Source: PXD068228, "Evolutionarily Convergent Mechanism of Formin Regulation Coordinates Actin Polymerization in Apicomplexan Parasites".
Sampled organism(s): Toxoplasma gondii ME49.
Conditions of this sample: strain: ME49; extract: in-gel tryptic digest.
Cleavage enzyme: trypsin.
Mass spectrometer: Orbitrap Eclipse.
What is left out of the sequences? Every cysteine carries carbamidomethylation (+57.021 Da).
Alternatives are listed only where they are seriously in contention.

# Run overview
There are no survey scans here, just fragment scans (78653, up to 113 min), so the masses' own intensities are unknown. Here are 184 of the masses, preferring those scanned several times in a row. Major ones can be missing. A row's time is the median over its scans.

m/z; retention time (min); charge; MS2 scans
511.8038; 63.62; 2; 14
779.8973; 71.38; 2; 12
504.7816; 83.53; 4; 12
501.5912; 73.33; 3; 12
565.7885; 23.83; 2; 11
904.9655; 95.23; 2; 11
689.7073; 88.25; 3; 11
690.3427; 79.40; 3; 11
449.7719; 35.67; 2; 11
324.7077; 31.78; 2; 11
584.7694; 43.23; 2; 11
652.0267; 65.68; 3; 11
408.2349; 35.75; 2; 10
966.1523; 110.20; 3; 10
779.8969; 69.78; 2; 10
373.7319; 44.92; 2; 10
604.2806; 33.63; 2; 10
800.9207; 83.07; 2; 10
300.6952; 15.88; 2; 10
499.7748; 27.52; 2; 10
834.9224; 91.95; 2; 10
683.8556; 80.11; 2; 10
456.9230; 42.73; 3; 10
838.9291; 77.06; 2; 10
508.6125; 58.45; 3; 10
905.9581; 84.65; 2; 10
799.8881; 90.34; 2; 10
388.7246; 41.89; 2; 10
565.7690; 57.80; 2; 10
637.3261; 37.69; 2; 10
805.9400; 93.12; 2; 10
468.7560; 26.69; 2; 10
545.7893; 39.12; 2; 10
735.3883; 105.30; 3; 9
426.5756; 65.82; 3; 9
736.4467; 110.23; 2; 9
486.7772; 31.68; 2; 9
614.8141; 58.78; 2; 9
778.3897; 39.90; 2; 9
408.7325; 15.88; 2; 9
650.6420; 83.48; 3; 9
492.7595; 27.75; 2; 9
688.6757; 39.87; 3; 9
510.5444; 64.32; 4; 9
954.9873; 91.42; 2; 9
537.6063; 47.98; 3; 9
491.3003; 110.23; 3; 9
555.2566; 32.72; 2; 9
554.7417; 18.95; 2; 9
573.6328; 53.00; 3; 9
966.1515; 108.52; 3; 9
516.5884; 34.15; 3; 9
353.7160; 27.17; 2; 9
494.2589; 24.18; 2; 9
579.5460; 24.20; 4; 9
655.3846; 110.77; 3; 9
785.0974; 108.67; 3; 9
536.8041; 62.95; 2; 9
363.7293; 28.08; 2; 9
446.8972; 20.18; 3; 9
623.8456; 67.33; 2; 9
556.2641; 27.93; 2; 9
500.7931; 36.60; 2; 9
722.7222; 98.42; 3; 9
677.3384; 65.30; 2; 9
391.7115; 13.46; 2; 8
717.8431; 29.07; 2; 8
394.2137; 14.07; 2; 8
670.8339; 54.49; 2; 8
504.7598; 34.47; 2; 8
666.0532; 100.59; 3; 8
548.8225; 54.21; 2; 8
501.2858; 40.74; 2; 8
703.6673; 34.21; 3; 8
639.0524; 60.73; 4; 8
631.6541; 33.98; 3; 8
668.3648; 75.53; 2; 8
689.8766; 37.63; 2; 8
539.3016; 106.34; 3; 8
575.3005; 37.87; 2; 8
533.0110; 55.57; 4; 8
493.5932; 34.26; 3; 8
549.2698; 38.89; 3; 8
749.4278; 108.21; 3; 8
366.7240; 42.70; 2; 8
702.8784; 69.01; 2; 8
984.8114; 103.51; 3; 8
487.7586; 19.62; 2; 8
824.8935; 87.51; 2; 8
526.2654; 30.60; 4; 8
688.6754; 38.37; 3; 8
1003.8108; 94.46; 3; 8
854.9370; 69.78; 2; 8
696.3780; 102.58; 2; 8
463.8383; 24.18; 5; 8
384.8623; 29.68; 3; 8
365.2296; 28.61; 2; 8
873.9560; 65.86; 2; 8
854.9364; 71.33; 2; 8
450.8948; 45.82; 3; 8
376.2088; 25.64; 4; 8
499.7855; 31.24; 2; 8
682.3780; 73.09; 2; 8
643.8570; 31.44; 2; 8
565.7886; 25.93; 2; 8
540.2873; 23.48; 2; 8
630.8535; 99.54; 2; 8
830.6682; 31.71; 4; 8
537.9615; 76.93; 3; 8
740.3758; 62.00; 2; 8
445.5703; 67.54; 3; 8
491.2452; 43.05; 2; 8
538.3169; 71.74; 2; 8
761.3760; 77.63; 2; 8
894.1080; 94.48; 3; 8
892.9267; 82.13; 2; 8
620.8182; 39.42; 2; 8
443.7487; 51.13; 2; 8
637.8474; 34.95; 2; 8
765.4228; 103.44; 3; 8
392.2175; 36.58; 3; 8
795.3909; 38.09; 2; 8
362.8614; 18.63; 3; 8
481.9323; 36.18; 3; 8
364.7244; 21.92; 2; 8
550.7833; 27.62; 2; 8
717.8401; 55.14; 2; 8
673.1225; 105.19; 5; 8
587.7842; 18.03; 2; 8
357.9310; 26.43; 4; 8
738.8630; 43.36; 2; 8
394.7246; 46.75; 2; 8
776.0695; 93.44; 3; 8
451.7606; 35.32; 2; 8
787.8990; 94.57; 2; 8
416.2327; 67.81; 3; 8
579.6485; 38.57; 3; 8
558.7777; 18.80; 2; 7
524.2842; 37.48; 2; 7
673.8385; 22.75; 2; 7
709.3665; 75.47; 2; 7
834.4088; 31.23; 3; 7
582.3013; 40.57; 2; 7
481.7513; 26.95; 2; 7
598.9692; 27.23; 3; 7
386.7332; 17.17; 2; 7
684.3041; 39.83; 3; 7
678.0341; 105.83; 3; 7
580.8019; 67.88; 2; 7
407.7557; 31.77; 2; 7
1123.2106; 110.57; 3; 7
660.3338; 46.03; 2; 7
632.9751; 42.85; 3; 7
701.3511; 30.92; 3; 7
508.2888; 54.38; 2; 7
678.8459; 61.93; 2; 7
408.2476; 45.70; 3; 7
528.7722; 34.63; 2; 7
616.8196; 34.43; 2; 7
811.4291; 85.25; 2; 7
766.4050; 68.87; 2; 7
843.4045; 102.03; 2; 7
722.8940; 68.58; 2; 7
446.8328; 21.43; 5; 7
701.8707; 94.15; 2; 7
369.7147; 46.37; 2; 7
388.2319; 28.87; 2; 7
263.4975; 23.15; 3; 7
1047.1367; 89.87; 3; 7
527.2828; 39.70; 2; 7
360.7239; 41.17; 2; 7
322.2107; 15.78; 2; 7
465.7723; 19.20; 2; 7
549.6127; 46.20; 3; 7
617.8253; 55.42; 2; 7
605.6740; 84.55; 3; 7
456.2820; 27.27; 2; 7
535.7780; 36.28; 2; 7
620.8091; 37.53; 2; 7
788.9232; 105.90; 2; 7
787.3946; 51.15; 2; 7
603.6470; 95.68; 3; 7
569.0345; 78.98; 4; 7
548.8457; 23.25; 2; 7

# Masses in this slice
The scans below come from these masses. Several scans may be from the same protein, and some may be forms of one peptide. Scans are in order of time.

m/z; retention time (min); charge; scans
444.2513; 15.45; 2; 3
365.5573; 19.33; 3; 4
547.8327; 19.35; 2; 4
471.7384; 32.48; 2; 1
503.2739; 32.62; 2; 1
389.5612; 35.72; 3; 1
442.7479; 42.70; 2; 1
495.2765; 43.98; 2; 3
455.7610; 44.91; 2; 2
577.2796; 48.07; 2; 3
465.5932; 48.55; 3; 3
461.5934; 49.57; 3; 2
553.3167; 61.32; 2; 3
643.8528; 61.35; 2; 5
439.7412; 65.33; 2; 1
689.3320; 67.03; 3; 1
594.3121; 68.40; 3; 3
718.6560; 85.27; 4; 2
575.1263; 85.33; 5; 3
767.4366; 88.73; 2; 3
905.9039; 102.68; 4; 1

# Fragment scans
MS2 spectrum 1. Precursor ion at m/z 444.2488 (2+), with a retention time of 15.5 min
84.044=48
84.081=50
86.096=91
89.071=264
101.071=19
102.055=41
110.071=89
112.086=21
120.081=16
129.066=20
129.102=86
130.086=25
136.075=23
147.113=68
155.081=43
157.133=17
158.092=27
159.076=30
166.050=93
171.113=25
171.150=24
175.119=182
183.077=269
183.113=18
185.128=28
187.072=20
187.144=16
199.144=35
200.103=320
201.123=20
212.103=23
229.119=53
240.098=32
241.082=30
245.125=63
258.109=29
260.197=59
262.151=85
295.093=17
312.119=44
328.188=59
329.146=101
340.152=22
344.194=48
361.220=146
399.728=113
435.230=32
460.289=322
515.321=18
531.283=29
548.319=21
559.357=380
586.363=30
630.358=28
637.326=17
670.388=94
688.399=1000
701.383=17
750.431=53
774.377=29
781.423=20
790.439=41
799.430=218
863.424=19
Explained peaks: {"175.12": "y1", "262.15": "y2", "361.22": "y3", "460.29": "y4", "559.36": "y5", "688.40": "y6", "200.10": "b2", "329.15": "b3", "158.09": "y1-NH3", "245.13": "y2-NH3", "344.19": "y3-NH3", "670.39": "y6-H2O", "799.43": "y7-NH3", "399.73": "y7-H2O++", "183.08": "b2-NH3", "312.12": "b3-NH3", "171.15": "internal VV-CO", "199.14": "internal VV", "201.12": "internal EV-CO", "229.12": "internal EV", "240.10": "internal QE-H2O", "258.11": "internal QE", "328.19": "internal EVV", "84.04": "Imm-E-H2O", "101.07": "Imm-Q", "102.06": "Imm-E", "112.09": "Imm-R-NH3"}
Top hit: AQEVVVSR - 90%
From: Splicing factor 3b, subunit 3, putative (TGME49_230960, A0A125YIG4)

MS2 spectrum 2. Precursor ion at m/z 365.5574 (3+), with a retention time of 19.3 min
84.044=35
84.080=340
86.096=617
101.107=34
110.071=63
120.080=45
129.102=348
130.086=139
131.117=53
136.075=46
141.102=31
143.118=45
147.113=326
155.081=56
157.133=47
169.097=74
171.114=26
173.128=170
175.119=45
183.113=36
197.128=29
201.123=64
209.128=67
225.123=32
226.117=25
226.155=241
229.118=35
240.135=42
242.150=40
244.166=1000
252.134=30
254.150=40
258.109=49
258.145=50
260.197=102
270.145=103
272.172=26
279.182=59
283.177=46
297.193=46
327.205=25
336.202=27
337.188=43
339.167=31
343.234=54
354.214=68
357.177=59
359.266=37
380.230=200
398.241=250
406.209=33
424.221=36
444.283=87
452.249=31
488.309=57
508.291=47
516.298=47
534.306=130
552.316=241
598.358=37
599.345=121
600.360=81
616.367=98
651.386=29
Explained peaks: {"147.11": "y1", "244.17": "y2", "343.23": "y3", "444.28": "y4", "226.16": "b2", "297.19": "b3", "398.24": "b4", "552.32": "b6", "651.39": "b7", "129.10": "y1-H2O", "130.09": "y1-NH3", "209.13": "b2-NH3", "279.18": "b3-H2O", "380.23": "b4-H2O", "534.31": "b6-H2O", "101.11": "a1", "141.10": "internal PA-CO", "155.08": "internal PG", "169.10": "internal PA", "173.13": "internal VT-CO", "183.11": "internal VT-H2O", "197.13": "internal VP", "201.12": "internal VT", "240.14": "internal GVT-H2O", "252.13": "internal PAT-H2O", "254.15": "internal PGV", "258.15": "internal GVT", "270.15": "internal PAT", "424.22": "internal PATPG", "84.08": "Imm-K-NH3"}
Top hit: KPATPGVTVPK - 99%
From: Splicing factor 3b, subunit 3, putative (TGME49_230960, A0A125YIG4)

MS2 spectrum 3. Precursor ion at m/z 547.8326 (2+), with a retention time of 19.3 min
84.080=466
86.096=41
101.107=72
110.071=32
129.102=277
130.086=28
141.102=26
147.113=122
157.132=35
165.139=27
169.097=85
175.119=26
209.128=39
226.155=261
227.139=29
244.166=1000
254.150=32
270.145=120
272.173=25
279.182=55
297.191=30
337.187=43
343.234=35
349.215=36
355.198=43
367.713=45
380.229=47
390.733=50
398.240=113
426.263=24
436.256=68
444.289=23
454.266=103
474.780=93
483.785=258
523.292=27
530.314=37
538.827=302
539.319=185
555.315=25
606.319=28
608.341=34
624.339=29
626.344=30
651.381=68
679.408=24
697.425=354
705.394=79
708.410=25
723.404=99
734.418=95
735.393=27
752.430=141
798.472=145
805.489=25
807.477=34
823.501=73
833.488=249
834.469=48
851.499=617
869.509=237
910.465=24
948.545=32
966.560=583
The same neutral mass as scan 2, at another charge and at about the same time. Shared peaks include scan 2's b2, b3, b4, b7, y1, y2 and y3.
Explained peaks: {"147.11": "y1", "244.17": "y2", "343.23": "y3", "697.43": "y7", "349.22": "y7++", "798.47": "y8", "869.51": "y9", "966.56": "y10", "483.79": "y10++", "226.16": "b2", "297.19": "b3", "398.24": "b4", "651.38": "b7", "752.43": "b8", "851.50": "b9", "948.55": "b10", "474.78": "b10++", "129.10": "y1-H2O", "130.09": "y1-NH3", "227.14": "y2-NH3", "679.41": "y7-H2O", "390.73": "y8-H2O++", "209.13": "b2-NH3", "279.18": "b3-H2O", "380.23": "b4-H2O", "734.42": "b8-H2O", "367.71": "b8-H2O++", "833.49": "b9-H2O", "834.47": "b9-NH3", "101.11": "a1", "823.50": "a9", "538.83": "precursor-H2O++", "539.32": "precursor-NH3++", "141.10": "internal PA-CO", "169.10": "internal PA", "254.15": "internal PGV", "270.15": "internal PAT", "355.20": "internal TPGV", "454.27": "internal PGVTV", "84.08": "Imm-K-NH3"}
Top hit: KPATPGVTVPK - 99%
From: Splicing factor 3b, subunit 3, putative (TGME49_230960, A0A125YIG4)

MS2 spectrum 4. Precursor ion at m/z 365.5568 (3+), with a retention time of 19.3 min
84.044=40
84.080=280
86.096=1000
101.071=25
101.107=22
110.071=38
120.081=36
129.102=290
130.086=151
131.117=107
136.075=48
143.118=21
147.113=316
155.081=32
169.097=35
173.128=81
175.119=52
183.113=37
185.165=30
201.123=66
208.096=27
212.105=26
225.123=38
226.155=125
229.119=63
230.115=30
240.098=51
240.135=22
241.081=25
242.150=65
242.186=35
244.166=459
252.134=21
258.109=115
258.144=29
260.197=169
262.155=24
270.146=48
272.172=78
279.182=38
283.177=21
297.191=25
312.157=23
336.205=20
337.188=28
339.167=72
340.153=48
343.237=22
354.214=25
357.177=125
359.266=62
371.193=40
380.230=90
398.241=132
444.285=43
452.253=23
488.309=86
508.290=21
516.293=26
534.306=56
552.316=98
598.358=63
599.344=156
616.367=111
The same precursor as scan 2 and at about the same time. Recurring here: scan 2's b2, b3, b4, b6, y1, y2, y3 and y4.
Explained peaks: {"147.11": "y1", "244.17": "y2", "343.24": "y3", "444.29": "y4", "226.16": "b2", "297.19": "b3", "398.24": "b4", "552.32": "b6", "129.10": "y1-H2O", "130.09": "y1-NH3", "279.18": "b3-H2O", "380.23": "b4-H2O", "534.31": "b6-H2O", "101.11": "a1", "240.14": "internal GVT-H2O", "252.13": "internal PAT-H2O", "258.14": "internal GVT", "270.15": "internal PAT", "84.08": "Imm-K-NH3"}
Top hit: KPATPGVTVPK - 99%
From: Splicing factor 3b, subunit 3, putative (TGME49_230960, A0A125YIG4)

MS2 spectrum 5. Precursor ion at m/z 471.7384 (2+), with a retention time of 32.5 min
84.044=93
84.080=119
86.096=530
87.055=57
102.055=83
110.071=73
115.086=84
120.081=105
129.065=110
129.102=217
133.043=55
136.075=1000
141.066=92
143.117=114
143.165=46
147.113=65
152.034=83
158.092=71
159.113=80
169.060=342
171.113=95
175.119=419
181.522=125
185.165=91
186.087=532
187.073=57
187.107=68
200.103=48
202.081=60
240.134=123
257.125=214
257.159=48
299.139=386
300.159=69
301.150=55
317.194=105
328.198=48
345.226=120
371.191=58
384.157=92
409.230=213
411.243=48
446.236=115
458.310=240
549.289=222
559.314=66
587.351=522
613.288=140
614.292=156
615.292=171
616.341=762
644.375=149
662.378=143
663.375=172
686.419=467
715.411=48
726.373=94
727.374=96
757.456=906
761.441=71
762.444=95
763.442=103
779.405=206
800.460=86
Explained peaks: {"175.12": "y1", "317.19": "y3", "446.24": "y4", "559.31": "y5", "616.34": "y6", "779.41": "y7", "384.16": "b3", "158.09": "y1-NH3", "300.16": "y6-NH3++", "299.14": "a2", "371.19": "internal GIEA", "84.04": "Imm-E-H2O", "86.10": "Imm-L/I", "102.06": "Imm-E", "136.08": "Imm-Y"}
Top hit: YYGIEAAR - 99%
From: DNA-directed RNA polymerase subunit (POLR1A, S8F472)
Likely co-fragmented peptide: GQAVELAVR, charge 2, m/z 471.77; its peaks: b2 186.09, b3 257.13, y3 345.23, y4 458.31, y5 587.35, y6 686.42, y7 757.46

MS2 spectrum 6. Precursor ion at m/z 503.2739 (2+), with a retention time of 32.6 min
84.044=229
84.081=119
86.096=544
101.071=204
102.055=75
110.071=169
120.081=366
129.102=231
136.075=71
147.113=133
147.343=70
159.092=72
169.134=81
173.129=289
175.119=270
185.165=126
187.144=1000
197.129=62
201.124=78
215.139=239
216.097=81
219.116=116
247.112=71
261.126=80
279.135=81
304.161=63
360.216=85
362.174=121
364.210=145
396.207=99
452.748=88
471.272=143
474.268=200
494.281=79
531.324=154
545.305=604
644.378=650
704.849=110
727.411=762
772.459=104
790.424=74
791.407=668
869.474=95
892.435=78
Explained peaks: {"175.12": "y1", "304.16": "y2", "474.27": "y4", "545.31": "y5", "644.38": "y6", "791.41": "y7", "396.21": "y7++", "452.75": "y8++", "215.14": "b2", "362.17": "b3", "727.41": "y7-CH4SO", "364.21": "y7-CH4SO++", "197.13": "b2-H2O", "187.14": "a2", "471.27": "precursor-CH4SO++", "219.12": "internal M[+15.9949]V-CO", "247.11": "internal M[+15.9949]V", "261.13": "internal LM[+15.9949]", "84.04": "Imm-E-H2O", "86.10": "Imm-L/I", "102.06": "Imm-E"}
Top hit: TLM[+15.9949]VAAVER - 99%
From: Splicing factor 3b, subunit 3, putative (TGME49_230960, A0A125YIG4)

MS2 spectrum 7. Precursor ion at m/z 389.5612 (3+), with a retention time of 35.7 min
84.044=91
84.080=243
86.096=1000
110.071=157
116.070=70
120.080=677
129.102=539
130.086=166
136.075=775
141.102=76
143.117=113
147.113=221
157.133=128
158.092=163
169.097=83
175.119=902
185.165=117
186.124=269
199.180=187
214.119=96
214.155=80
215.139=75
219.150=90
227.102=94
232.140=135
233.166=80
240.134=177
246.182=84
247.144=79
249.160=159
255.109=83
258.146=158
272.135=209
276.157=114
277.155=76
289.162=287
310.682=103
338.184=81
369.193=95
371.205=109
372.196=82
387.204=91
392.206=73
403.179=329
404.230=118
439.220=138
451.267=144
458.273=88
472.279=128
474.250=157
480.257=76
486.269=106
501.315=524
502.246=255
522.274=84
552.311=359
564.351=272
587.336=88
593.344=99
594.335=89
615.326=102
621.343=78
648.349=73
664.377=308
Explained peaks: {"175.12": "y1", "289.16": "y2", "501.32": "y4", "664.38": "y5", "404.23": "b3", "158.09": "y1-NH3", "272.14": "y2-NH3", "371.21": "y3-NH3", "240.13": "b2-NH3", "120.08": "b2-H2O++", "387.20": "b3-NH3", "486.27": "b4-NH3", "648.35": "b5-H2O", "186.12": "internal VN-CO", "214.12": "internal VN", "219.15": "internal FV-CO", "247.14": "internal FV", "249.16": "internal YI-CO", "277.16": "internal YI", "84.04": "Imm-Q-NH3", "84.08": "Imm-K-NH3", "86.10": "Imm-L/I", "136.08": "Imm-Y"}
Top hit: QKFVYIVNR - 99%
From: Splicing factor 3b, subunit 3, putative (TGME49_230960, A0A125YIG4)

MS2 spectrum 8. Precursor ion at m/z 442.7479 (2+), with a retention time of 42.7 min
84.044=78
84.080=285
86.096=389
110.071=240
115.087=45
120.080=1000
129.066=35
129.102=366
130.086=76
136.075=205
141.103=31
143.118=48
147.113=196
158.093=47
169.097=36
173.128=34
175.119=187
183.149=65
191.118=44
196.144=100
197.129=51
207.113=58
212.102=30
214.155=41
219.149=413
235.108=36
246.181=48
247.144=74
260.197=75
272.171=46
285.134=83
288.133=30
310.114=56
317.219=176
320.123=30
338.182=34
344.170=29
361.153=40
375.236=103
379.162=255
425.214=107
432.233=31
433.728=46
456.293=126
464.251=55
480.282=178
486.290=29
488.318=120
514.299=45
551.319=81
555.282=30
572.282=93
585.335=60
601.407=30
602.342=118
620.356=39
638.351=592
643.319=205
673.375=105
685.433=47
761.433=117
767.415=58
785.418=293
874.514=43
Explained peaks: {"147.11": "y1", "260.20": "y2", "317.22": "y3", "480.28": "y4", "551.32": "y5", "638.35": "y6", "785.42": "y7", "247.14": "b2", "129.10": "y1-H2O", "130.09": "y1-NH3", "767.42": "y7-H2O", "219.15": "a2", "207.11": "internal FS-CO", "235.11": "internal FS", "379.16": "internal SAYG", "84.08": "Imm-K-NH3", "86.10": "Imm-L/I", "120.08": "Imm-F", "136.08": "Imm-Y"}
Top hit: VFSAYGIK - 99%
From: DNA-directed RNA polymerase subunit (POLR1A, S8F472)
Likely co-fragmented peptide: VKKPICLLSIR, charge 3, m/z 442.95; its peaks: y1 175.12, y3 375.24, y4 488.32, y5 601.41, y6 761.43, y7 874.51

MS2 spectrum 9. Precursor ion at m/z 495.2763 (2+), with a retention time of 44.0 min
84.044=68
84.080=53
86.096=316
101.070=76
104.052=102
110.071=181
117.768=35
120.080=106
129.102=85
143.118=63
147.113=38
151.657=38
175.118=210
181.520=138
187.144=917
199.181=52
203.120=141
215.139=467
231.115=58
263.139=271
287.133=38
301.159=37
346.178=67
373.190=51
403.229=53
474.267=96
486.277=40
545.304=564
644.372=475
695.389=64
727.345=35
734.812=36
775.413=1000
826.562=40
Compared with scan 6, this peptide measures about 16.00 Da lighter. Recurring here: scan 6's b2, y1, y4, y5 and y6. Shifted by that mass: scan 6's b3 to 346.18, y7 to 775.41.
Explained peaks: {"175.12": "y1", "403.23": "y3", "474.27": "y4", "545.30": "y5", "644.37": "y6", "775.41": "y7", "215.14": "b2", "346.18": "b3", "287.13": "y2-NH3", "187.14": "a2", "203.12": "internal MV-CO", "231.12": "internal MV", "373.19": "internal MVAA", "84.04": "Imm-E-H2O", "86.10": "Imm-L/I", "104.05": "Imm-M"}
Top hit: TLMVAAVER - 99%
From: Splicing factor 3b, subunit 3, putative (TGME49_230960, A0A125YIG4)

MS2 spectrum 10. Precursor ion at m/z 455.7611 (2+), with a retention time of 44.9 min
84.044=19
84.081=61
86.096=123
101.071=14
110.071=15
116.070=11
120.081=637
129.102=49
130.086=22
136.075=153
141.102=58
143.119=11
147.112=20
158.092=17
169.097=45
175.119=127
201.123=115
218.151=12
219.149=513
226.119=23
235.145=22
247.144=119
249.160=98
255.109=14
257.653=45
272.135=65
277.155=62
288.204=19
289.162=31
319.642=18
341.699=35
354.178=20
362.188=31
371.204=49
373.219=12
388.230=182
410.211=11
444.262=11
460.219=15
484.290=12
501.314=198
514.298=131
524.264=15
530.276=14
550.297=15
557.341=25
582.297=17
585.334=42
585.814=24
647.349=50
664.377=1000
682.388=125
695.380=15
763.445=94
Compared with scan 7, the neutral mass is about 256.15 Da lighter. Recurring here: that scan's y1, y2, y4 and y5.
Explained peaks: {"175.12": "y1", "289.16": "y2", "388.23": "y3", "501.31": "y4", "664.38": "y5", "763.45": "y6", "247.14": "b2", "410.21": "b3", "158.09": "y1-NH3", "272.14": "y2-NH3", "371.20": "y3-NH3", "484.29": "y4-NH3", "647.35": "y5-NH3", "219.15": "a2", "249.16": "internal YI-CO", "277.16": "internal YI", "86.10": "Imm-L/I", "120.08": "Imm-F", "136.08": "Imm-Y"}
Top hit: FVYIVNR - 99%
From: Splicing factor 3b, subunit 3, putative (TGME49_230960, A0A125YIG4)

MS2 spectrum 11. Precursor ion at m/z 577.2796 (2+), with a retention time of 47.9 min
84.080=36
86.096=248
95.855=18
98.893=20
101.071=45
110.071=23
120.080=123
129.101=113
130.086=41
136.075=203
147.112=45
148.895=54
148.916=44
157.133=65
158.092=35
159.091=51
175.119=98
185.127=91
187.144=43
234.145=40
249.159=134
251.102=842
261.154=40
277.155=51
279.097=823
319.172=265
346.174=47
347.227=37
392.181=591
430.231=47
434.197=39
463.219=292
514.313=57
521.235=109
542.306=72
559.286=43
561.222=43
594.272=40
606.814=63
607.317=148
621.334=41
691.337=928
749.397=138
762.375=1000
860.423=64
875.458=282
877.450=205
Explained peaks: {"175.12": "y1", "319.17": "y3", "434.20": "y4", "521.24": "y5", "691.34": "y7", "346.17": "y7++", "762.38": "y8", "875.46": "y9", "279.10": "b2", "392.18": "b3", "463.22": "b4", "158.09": "y1-NH3", "561.22": "y6-NH3", "251.10": "a2", "157.13": "internal LA-CO", "185.13": "internal LA", "249.16": "internal YL-CO", "277.16": "internal YL", "86.10": "Imm-L/I", "136.08": "Imm-Y"}
Top hit: DYLAIGSDSGR - 99%
From: Splicing factor 3b, subunit 3, putative (TGME49_230960, A0A125YIG4)

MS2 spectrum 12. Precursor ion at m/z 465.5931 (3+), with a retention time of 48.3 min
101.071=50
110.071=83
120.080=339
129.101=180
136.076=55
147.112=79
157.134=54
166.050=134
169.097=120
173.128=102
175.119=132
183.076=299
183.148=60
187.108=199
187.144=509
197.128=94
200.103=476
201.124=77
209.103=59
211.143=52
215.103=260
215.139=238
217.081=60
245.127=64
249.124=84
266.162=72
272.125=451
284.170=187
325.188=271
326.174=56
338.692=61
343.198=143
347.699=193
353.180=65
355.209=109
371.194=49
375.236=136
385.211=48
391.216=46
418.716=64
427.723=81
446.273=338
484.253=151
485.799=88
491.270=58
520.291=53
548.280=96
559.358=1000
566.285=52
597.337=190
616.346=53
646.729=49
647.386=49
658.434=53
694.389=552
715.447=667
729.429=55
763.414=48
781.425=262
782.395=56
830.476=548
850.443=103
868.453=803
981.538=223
Explained peaks: {"147.11": "y1", "284.17": "y2", "355.21": "y3", "484.25": "y4", "597.34": "y5", "694.39": "y6", "347.70": "y6++", "781.43": "y7", "391.22": "y7++", "868.45": "y8", "981.54": "y9", "491.27": "y9++", "200.10": "b2", "129.10": "y1-H2O", "266.16": "y2-H2O", "338.69": "y6-H2O++", "763.41": "y7-H2O", "850.44": "y8-H2O", "183.08": "b2-NH3", "325.19": "internal QLT-H2O", "343.20": "internal QLT", "385.21": "internal ISSP", "548.28": "internal PLEAH", "101.07": "Imm-Q", "110.07": "Imm-H"}
Top hit: AQLTISSPLEAHK - 99%
From: Splicing factor 3b, subunit 3, putative (TGME49_230960, A0A125YIG4)
Likely co-fragmented peptide: VDGVLALSR, charge 2, m/z 465.27; its peaks: y1 175.12, b2 215.10, b3 272.13, b4 371.19, y3 375.24, y4 446.27, y5 559.36, y7 715.45, y8 830.48

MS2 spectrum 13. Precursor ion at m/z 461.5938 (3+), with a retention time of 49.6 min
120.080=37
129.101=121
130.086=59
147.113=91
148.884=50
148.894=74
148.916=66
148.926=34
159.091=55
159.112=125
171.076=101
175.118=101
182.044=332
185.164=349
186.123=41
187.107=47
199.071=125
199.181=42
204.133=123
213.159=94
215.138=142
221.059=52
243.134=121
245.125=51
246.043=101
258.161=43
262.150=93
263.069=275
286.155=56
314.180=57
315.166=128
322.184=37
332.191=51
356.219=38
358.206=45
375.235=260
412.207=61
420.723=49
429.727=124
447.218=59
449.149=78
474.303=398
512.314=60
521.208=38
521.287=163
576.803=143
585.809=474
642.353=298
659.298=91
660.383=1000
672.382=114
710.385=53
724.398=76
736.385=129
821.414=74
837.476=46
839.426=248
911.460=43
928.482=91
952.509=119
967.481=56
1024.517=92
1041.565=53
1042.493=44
Explained peaks: {"147.11": "y1", "204.13": "y2", "332.19": "y3", "447.22": "y4", "659.30": "y6", "928.48": "y8", "1041.57": "y9", "521.29": "y9++", "585.81": "y10++", "642.35": "y11++", "213.16": "b2", "129.10": "y1-H2O", "130.09": "y1-NH3", "186.12": "y2-H2O", "187.11": "y2-NH3", "314.18": "y3-H2O", "315.17": "y3-NH3", "911.46": "y8-NH3", "576.80": "y10-H2O++", "185.16": "a2", "356.22": "internal LEL", "512.31": "internal ELLR"}
Top hit: VLELLRPDDQGK - 99%
From: Splicing factor 3b, subunit 3, putative (TGME49_230960, A0A125YIG4)
Likely co-fragmented peptide: DM[+15.9949]WVLSR, charge 2, m/z 461.73; its peaks: y1 175.12, y2 262.15, b2 263.07, y3 375.24, b3 449.15, y4 474.30, y5 660.38

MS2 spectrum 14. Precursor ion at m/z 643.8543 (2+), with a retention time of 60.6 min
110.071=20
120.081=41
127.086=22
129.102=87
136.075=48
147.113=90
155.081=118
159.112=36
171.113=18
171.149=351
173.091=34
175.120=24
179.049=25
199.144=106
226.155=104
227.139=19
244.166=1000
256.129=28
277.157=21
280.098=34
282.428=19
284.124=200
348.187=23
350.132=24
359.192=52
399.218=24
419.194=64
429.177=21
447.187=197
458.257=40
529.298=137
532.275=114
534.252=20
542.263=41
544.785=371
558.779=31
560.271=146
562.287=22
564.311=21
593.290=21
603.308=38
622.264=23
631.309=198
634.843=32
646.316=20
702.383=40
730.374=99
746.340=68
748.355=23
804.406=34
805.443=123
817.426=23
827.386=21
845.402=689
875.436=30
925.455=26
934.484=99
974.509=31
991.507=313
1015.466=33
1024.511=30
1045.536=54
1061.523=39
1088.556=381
Explained peaks: {"147.11": "y1", "244.17": "y2", "359.19": "y3", "458.26": "y4", "529.30": "y5", "805.44": "y7", "934.48": "y8", "991.51": "y9", "1088.56": "y10", "544.79": "y10++", "199.14": "b2", "129.10": "y1-H2O", "226.16": "y2-H2O", "227.14": "y2-NH3", "171.15": "a2", "634.84": "precursor-H2O++", "127.09": "internal PG-CO", "155.08": "internal PG", "171.11": "internal AV", "277.16": "internal YL", "284.12": "internal PGE", "350.13": "internal GEY", "447.19": "internal PGEY", "560.27": "internal PGEYL", "631.31": "internal PGEYLA", "136.08": "Imm-Y"}
Top hit: VVPGEYLAVDPK - 99%
From: Splicing factor 3b, subunit 3, putative (TGME49_230960, A0A125YIG4)

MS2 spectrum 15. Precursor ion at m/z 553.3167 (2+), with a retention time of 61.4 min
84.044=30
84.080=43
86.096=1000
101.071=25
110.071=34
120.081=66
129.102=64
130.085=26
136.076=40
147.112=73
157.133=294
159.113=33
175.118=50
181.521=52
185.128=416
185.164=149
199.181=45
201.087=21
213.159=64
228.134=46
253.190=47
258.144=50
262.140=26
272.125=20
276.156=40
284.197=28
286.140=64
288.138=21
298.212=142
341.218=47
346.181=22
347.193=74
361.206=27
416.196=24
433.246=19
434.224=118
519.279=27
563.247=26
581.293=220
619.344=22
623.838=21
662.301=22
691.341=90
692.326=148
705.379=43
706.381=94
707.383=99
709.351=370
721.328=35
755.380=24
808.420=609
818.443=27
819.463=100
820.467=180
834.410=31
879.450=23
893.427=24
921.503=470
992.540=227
Explained peaks: {"147.11": "y1", "276.16": "y2", "347.19": "y3", "434.22": "y4", "581.29": "y5", "709.35": "y6", "808.42": "y7", "921.50": "y8", "992.54": "y9", "185.13": "b2", "298.21": "b3", "129.10": "y1-H2O", "130.09": "y1-NH3", "258.14": "y2-H2O", "691.34": "y6-H2O", "692.33": "y6-NH3", "157.13": "a2", "185.16": "internal IV-CO", "201.09": "internal AE", "213.16": "internal IV", "228.13": "internal VQ", "284.20": "internal AIV", "341.22": "internal IVQ", "84.04": "Imm-E-H2O", "84.08": "Imm-K-NH3", "86.10": "Imm-L/I", "101.07": "Imm-Q", "120.08": "Imm-F"}
Top hit: LAIVQFSAEK - 99%
From: Splicing factor 3b, subunit 3, putative (TGME49_230960, A0A125YIG4)

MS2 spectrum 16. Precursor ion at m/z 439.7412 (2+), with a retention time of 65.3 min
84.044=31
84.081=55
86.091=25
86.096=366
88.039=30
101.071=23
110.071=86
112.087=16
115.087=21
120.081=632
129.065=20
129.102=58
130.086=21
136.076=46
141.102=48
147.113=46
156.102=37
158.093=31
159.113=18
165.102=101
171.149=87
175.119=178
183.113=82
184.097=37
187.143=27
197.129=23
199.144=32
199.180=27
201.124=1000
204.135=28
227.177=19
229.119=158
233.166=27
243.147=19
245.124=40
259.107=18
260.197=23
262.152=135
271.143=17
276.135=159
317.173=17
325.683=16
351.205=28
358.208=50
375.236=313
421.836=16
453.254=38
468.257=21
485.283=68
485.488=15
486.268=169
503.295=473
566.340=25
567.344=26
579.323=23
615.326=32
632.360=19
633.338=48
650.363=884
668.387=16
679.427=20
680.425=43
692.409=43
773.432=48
Explained peaks: {"175.12": "y1", "262.15": "y2", "375.24": "y3", "503.30": "y4", "650.36": "y5", "325.68": "y5++", "229.12": "b2", "158.09": "y1-NH3", "245.12": "y2-NH3", "358.21": "y3-NH3", "485.28": "y4-H2O", "486.27": "y4-NH3", "243.15": "y4-H2O++", "633.34": "y5-NH3", "317.17": "y5-NH3++", "88.04": "a1", "201.12": "a2", "276.14": "internal FQ", "84.04": "Imm-Q-NH3", "86.10": "Imm-L/I", "101.07": "Imm-Q", "112.09": "Imm-R-NH3", "120.08": "Imm-F"}
Top hit: DLFQLSR - 99%
From: DNA-directed RNA polymerase subunit (POLR1A, S8F472)

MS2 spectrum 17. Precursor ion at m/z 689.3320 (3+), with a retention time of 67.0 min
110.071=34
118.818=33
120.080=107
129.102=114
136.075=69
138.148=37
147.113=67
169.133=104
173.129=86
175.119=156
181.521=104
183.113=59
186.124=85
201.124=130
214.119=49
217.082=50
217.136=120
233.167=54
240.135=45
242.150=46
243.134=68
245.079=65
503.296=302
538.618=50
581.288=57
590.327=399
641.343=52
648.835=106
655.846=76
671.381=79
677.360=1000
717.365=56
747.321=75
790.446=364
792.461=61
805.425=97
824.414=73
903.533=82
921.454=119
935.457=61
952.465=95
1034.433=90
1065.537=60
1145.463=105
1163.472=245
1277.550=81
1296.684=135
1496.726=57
Explained peaks: {"175.12": "y1", "503.30": "y5", "590.33": "y6", "677.36": "y7", "790.45": "y8", "903.53": "y9", "747.32": "b8", "1034.43": "b11", "1163.47": "b12", "1145.46": "b12-H2O", "129.10": "a2", "173.13": "internal LS-CO", "183.11": "internal LS-H2O", "201.12": "internal LS", "217.08": "internal TD", "243.13": "internal EL", "245.08": "internal DE"}
Top hit: VGDSTTGEATDELLSSGATVR - 90%
From: DNA-directed RNA polymerase subunit (POLR1A, S8F472)

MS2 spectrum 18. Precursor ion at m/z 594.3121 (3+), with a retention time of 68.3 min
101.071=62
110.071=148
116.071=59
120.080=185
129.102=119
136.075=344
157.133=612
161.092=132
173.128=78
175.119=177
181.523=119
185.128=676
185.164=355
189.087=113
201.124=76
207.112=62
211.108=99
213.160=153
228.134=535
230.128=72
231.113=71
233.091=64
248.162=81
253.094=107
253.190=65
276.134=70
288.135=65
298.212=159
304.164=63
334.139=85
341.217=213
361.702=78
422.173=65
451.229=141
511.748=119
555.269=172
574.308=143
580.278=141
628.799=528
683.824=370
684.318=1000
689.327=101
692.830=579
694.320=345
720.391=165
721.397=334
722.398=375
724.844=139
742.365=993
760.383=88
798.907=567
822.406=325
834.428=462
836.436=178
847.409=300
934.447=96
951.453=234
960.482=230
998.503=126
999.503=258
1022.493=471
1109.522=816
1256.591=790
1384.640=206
Relative to scan 15, the neutral mass is about 675.30 Da heavier. Shared peaks include scan 15's b2 and b3. Shifted by that mass: that scan's y1 to 822.41 (y6 here), y2 to 951.45 (y7 here), y3 to 1022.49 (y8 here), y4 to 1109.52 (y9 here), y5 to 1256.59 (y10 here).
Explained peaks: {"175.12": "y1", "304.16": "y2", "451.23": "y3", "580.28": "y4", "694.32": "y5", "822.41": "y6", "951.45": "y7", "1022.49": "y8", "511.75": "y8++", "1109.52": "y9", "555.27": "y9++", "1256.59": "y10", "628.80": "y10++", "1384.64": "y11", "692.83": "y11++", "742.37": "y12++", "798.91": "y13++", "834.43": "y14++", "185.13": "b2", "298.21": "b3", "683.82": "y11-H2O++", "684.32": "y11-NH3++", "157.13": "a2", "185.16": "internal IV-CO", "213.16": "internal IV", "228.13": "internal VQ", "276.13": "internal QF", "341.22": "internal IVQ", "101.07": "Imm-Q", "120.08": "Imm-F"}
Top hit: LAIVQFSAEKNEFER - 99%
From: Splicing factor 3b, subunit 3, putative (TGME49_230960, A0A125YIG4)

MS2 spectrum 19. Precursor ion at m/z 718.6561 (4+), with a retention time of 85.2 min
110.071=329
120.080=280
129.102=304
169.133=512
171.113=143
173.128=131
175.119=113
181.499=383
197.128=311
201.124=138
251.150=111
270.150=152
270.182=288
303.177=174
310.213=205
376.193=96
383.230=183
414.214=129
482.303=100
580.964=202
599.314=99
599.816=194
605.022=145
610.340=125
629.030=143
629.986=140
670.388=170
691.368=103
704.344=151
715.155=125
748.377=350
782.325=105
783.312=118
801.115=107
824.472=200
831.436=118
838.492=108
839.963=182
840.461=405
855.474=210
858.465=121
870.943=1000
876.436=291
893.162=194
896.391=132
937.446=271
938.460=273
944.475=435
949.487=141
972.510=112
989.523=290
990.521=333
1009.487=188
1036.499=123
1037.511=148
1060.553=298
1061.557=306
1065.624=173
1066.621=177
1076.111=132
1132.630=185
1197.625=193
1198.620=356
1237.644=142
Explained peaks: {"175.12": "y1", "691.37": "y6", "748.38": "y7", "876.44": "y8", "989.52": "y9", "1060.55": "y10", "1197.63": "y11", "599.31": "y11++", "839.96": "y16++", "197.13": "b2", "310.21": "b3", "610.34": "b5", "824.47": "b7", "1065.62": "b9", "972.51": "y9-NH3", "831.44": "y16-NH3++", "169.13": "a2", "383.23": "internal PTAI", "414.21": "internal LYH", "482.30": "internal PTAIV", "110.07": "Imm-H", "120.08": "Imm-F", "990.52": "y9 13C", "1061.56": "y10 13C", "1066.62": "b9 13C"}
Top hit: PVLYHLTLQKPTAIVHALQGNFSAPR - 90%
From: Splicing factor 3b, subunit 3, putative (TGME49_230960, A0A125YIG4)

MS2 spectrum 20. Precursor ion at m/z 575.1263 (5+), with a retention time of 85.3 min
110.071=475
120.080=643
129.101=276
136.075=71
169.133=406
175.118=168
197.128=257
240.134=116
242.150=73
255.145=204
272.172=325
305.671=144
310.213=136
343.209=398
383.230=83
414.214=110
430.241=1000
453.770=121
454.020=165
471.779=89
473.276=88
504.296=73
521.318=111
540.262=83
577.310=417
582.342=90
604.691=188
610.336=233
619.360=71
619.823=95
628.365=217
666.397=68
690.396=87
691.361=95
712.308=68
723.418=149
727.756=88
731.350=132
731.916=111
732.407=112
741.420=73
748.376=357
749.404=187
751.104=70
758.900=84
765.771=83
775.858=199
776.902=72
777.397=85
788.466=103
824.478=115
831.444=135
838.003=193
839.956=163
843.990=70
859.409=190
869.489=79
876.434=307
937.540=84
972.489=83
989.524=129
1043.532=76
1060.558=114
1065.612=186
Same neutral mass as scan 19, in a different charge state and at about the same time. Recurring here: that scan's b9, y1, y6, y7, y8, y9, y10 and y16++.
Explained peaks: {"175.12": "y1", "272.17": "y2", "343.21": "y3", "430.24": "y4", "577.31": "y5", "691.36": "y6", "748.38": "y7", "876.43": "y8", "989.52": "y9", "1060.56": "y10", "839.96": "y16++", "197.13": "b2", "310.21": "b3", "473.28": "b4", "610.34": "b5", "305.67": "b5++", "723.42": "b6", "1065.61": "b9", "788.47": "b14++", "838.00": "b15++", "604.69": "b16+++", "628.37": "b17+++", "727.76": "b20+++", "765.77": "b21+++", "255.15": "y2-NH3", "731.35": "y7-NH3", "859.41": "y8-NH3", "972.49": "y9-NH3", "1043.53": "y10-NH3", "831.44": "y16-NH3++", "169.13": "a2", "582.34": "a5", "242.15": "internal LQ", "383.23": "internal PTAI", "414.21": "internal LYH", "619.36": "internal PTAIVH", "110.07": "Imm-H", "120.08": "Imm-F", "136.08": "Imm-Y"}
Top hit: PVLYHLTLQKPTAIVHALQGNFSAPR - 99%
From: Splicing factor 3b, subunit 3, putative (TGME49_230960, A0A125YIG4)

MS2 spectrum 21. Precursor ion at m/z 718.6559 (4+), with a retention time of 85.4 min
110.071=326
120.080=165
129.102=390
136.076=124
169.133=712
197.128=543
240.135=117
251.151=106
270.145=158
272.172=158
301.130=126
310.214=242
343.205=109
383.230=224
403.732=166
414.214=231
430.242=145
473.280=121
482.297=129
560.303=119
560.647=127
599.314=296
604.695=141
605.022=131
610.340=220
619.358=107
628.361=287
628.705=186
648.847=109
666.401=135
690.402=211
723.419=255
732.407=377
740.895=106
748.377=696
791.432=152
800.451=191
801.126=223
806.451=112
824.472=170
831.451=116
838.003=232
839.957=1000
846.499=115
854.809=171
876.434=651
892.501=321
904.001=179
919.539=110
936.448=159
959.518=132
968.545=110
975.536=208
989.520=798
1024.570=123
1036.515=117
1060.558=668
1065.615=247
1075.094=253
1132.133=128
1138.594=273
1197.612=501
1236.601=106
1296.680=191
The same neutral mass as scan 20, at another charge and at about the same time. Recurring here: scan 20's y2, y3, y4, y7, y8, y9, y10 and y16++.
Explained peaks: {"272.17": "y2", "343.21": "y3", "430.24": "y4", "748.38": "y7", "876.43": "y8", "989.52": "y9", "1060.56": "y10", "1197.61": "y11", "599.31": "y11++", "1296.68": "y12", "648.85": "y12++", "740.90": "y14++", "791.43": "y15++", "839.96": "y16++", "560.30": "y16+++", "904.00": "y17++", "1024.57": "y19++", "1075.09": "y20++", "800.45": "y22+++", "854.81": "y23+++", "892.50": "y24+++", "197.13": "b2", "310.21": "b3", "473.28": "b4", "610.34": "b5", "723.42": "b6", "824.47": "b7", "1065.62": "b9", "838.00": "b15++", "604.70": "b16+++", "628.36": "b17+++", "831.45": "y16-NH3++", "959.52": "y18-NH3++", "806.45": "b7-H2O", "403.73": "b7-H2O++", "919.54": "b8-H2O", "169.13": "a2", "251.15": "internal HL", "270.15": "internal PTA", "301.13": "internal YH", "383.23": "internal PTAI", "414.21": "internal LYH", "482.30": "internal PTAIV", "619.36": "internal PTAIVH", "110.07": "Imm-H", "120.08": "Imm-F", "136.08": "Imm-Y"}
Top hit: PVLYHLTLQKPTAIVHALQGNFSAPR - 99%
From: Splicing factor 3b, subunit 3, putative (TGME49_230960, A0A125YIG4)

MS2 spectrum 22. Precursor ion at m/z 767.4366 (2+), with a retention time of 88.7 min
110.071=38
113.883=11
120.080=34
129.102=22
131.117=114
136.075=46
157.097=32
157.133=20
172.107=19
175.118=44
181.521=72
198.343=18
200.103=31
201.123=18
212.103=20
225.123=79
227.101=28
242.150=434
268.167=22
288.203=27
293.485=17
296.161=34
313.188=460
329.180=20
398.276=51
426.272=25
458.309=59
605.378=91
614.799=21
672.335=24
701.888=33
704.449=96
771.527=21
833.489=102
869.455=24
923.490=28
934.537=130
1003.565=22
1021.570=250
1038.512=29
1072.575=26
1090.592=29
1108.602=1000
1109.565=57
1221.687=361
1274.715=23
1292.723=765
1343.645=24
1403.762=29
Explained peaks: {"175.12": "y1", "288.20": "y2", "458.31": "y4", "605.38": "y5", "704.45": "y6", "833.49": "y7", "934.54": "y8", "1021.57": "y9", "1108.60": "y10", "1221.69": "y11", "1292.72": "y12", "242.15": "b2", "313.19": "b3", "426.27": "b4", "1003.57": "y9-H2O", "1090.59": "y10-H2O", "1274.72": "y12-H2O", "1403.76": "y13-NH3", "701.89": "y13-H2O++", "225.12": "b2-NH3", "296.16": "b3-NH3", "398.28": "a4", "172.11": "internal QA-CO", "200.10": "internal QA", "201.12": "internal IS", "120.08": "Imm-F"}
Top hit: LQAISSTEVFGIIR - 99%
From: Splicing factor 3b, subunit 3, putative (TGME49_230960, A0A125YIG4)

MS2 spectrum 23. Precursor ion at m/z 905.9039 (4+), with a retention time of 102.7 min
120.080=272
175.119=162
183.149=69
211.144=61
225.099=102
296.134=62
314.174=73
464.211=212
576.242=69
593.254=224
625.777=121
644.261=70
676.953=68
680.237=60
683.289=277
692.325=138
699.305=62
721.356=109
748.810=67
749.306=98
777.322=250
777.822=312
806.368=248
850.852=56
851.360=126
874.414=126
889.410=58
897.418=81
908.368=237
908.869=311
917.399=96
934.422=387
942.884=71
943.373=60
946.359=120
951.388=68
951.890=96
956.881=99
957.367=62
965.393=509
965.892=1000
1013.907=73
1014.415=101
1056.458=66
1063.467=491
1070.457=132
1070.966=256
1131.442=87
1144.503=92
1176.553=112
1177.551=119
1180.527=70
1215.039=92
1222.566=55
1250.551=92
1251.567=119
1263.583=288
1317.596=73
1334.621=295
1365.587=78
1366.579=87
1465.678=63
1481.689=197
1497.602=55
Explained peaks: {"175.12": "y1", "464.21": "y4", "593.25": "y5", "692.33": "y6", "806.37": "y7", "1063.47": "y9", "1176.55": "y10", "1263.58": "y11", "1334.62": "y12", "1481.69": "y13", "225.10": "b2", "296.13": "b3", "934.42": "b8", "576.24": "b10++", "1250.55": "b11", "625.78": "b11++", "683.29": "b12++", "748.81": "b13++", "777.32": "b14++", "850.85": "b15++", "908.37": "b16++", "965.39": "b17++", "1013.91": "b18++", "1070.46": "b19++", "917.40": "y8-NH3", "1317.60": "y12-NH3", "956.88": "b17-NH3++", "183.15": "internal PL-CO", "211.14": "internal PL", "120.08": "Imm-F", "749.31": "b13++ 13C", "777.82": "b14++ 13C", "908.87": "b16++ 13C", "965.89": "b17++ 13C", "1014.42": "b18++ 13C", "1070.97": "b19++ 13C", "1177.55": "y10 13C"}
Top hit: SHAICHDLCGVDMGFDNPLFASLEQNVESSDR - 99%
From: Splicing factor 3b, subunit 3, putative (TGME49_230960, A0A125YIG4)

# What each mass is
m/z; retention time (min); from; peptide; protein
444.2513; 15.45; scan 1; AQEVVVSR; Splicing factor 3b, subunit 3, putative (A0A125YIG4)
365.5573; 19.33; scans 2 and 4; KPATPGVTVPK; Splicing factor 3b, subunit 3, putative (A0A125YIG4)
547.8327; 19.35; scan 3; KPATPGVTVPK; Splicing factor 3b, subunit 3, putative (A0A125YIG4)
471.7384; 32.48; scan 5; YYGIEAAR; POLR1A
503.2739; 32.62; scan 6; TLM[+15.9949]VAAVER; Splicing factor 3b, subunit 3, putative (A0A125YIG4)
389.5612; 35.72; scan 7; QKFVYIVNR; Splicing factor 3b, subunit 3, putative (A0A125YIG4)
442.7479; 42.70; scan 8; VFSAYGIK; POLR1A
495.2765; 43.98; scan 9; TLMVAAVER; Splicing factor 3b, subunit 3, putative (A0A125YIG4)
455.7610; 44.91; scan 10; FVYIVNR; Splicing factor 3b, subunit 3, putative (A0A125YIG4)
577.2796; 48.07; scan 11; DYLAIGSDSGR; Splicing factor 3b, subunit 3, putative (A0A125YIG4)
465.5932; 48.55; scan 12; AQLTISSPLEAHK; Splicing factor 3b, subunit 3, putative (A0A125YIG4)
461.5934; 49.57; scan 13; VLELLRPDDQGK; Splicing factor 3b, subunit 3, putative (A0A125YIG4)
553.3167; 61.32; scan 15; LAIVQFSAEK; Splicing factor 3b, subunit 3, putative (A0A125YIG4)
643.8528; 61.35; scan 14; VVPGEYLAVDPK; Splicing factor 3b, subunit 3, putative (A0A125YIG4)
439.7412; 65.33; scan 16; DLFQLSR; POLR1A
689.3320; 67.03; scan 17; VGDSTTGEATDELLSSGATVR; POLR1A
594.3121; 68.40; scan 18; LAIVQFSAEKNEFER; Splicing factor 3b, subunit 3, putative (A0A125YIG4)
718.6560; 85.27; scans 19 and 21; PVLYHLTLQKPTAIVHALQGNFSAPR; Splicing factor 3b, subunit 3, putative (A0A125YIG4)
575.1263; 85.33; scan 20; PVLYHLTLQKPTAIVHALQGNFSAPR; Splicing factor 3b, subunit 3, putative (A0A125YIG4)
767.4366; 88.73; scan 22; LQAISSTEVFGIIR; Splicing factor 3b, subunit 3, putative (A0A125YIG4)
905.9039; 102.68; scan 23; SHAICHDLCGVDMGFDNPLFASLEQNVESSDR; Splicing factor 3b, subunit 3, putative (A0A125YIG4)

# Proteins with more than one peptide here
- Scans 1, 2, 3, 4, 6, 7, 9, 10, 11, 12, 13, 14, 15, 18, 19, 20, 21, 22 and 23: 14 peptides of Splicing factor 3b, subunit 3, putative (TGME49_230960, A0A125YIG4). These scans cover residues 2-35, 38-63, 76-101, 115-126, 129-146 and 150-205 of its 1233 residues.
- Scans 5, 8, 16 and 17: 4 peptides of DNA-directed RNA polymerase subunit (POLR1A, S8F472). These scans cover residues 2184-2204, 2539-2546, 2556-2563 and 2656-2662 of its 2768 residues.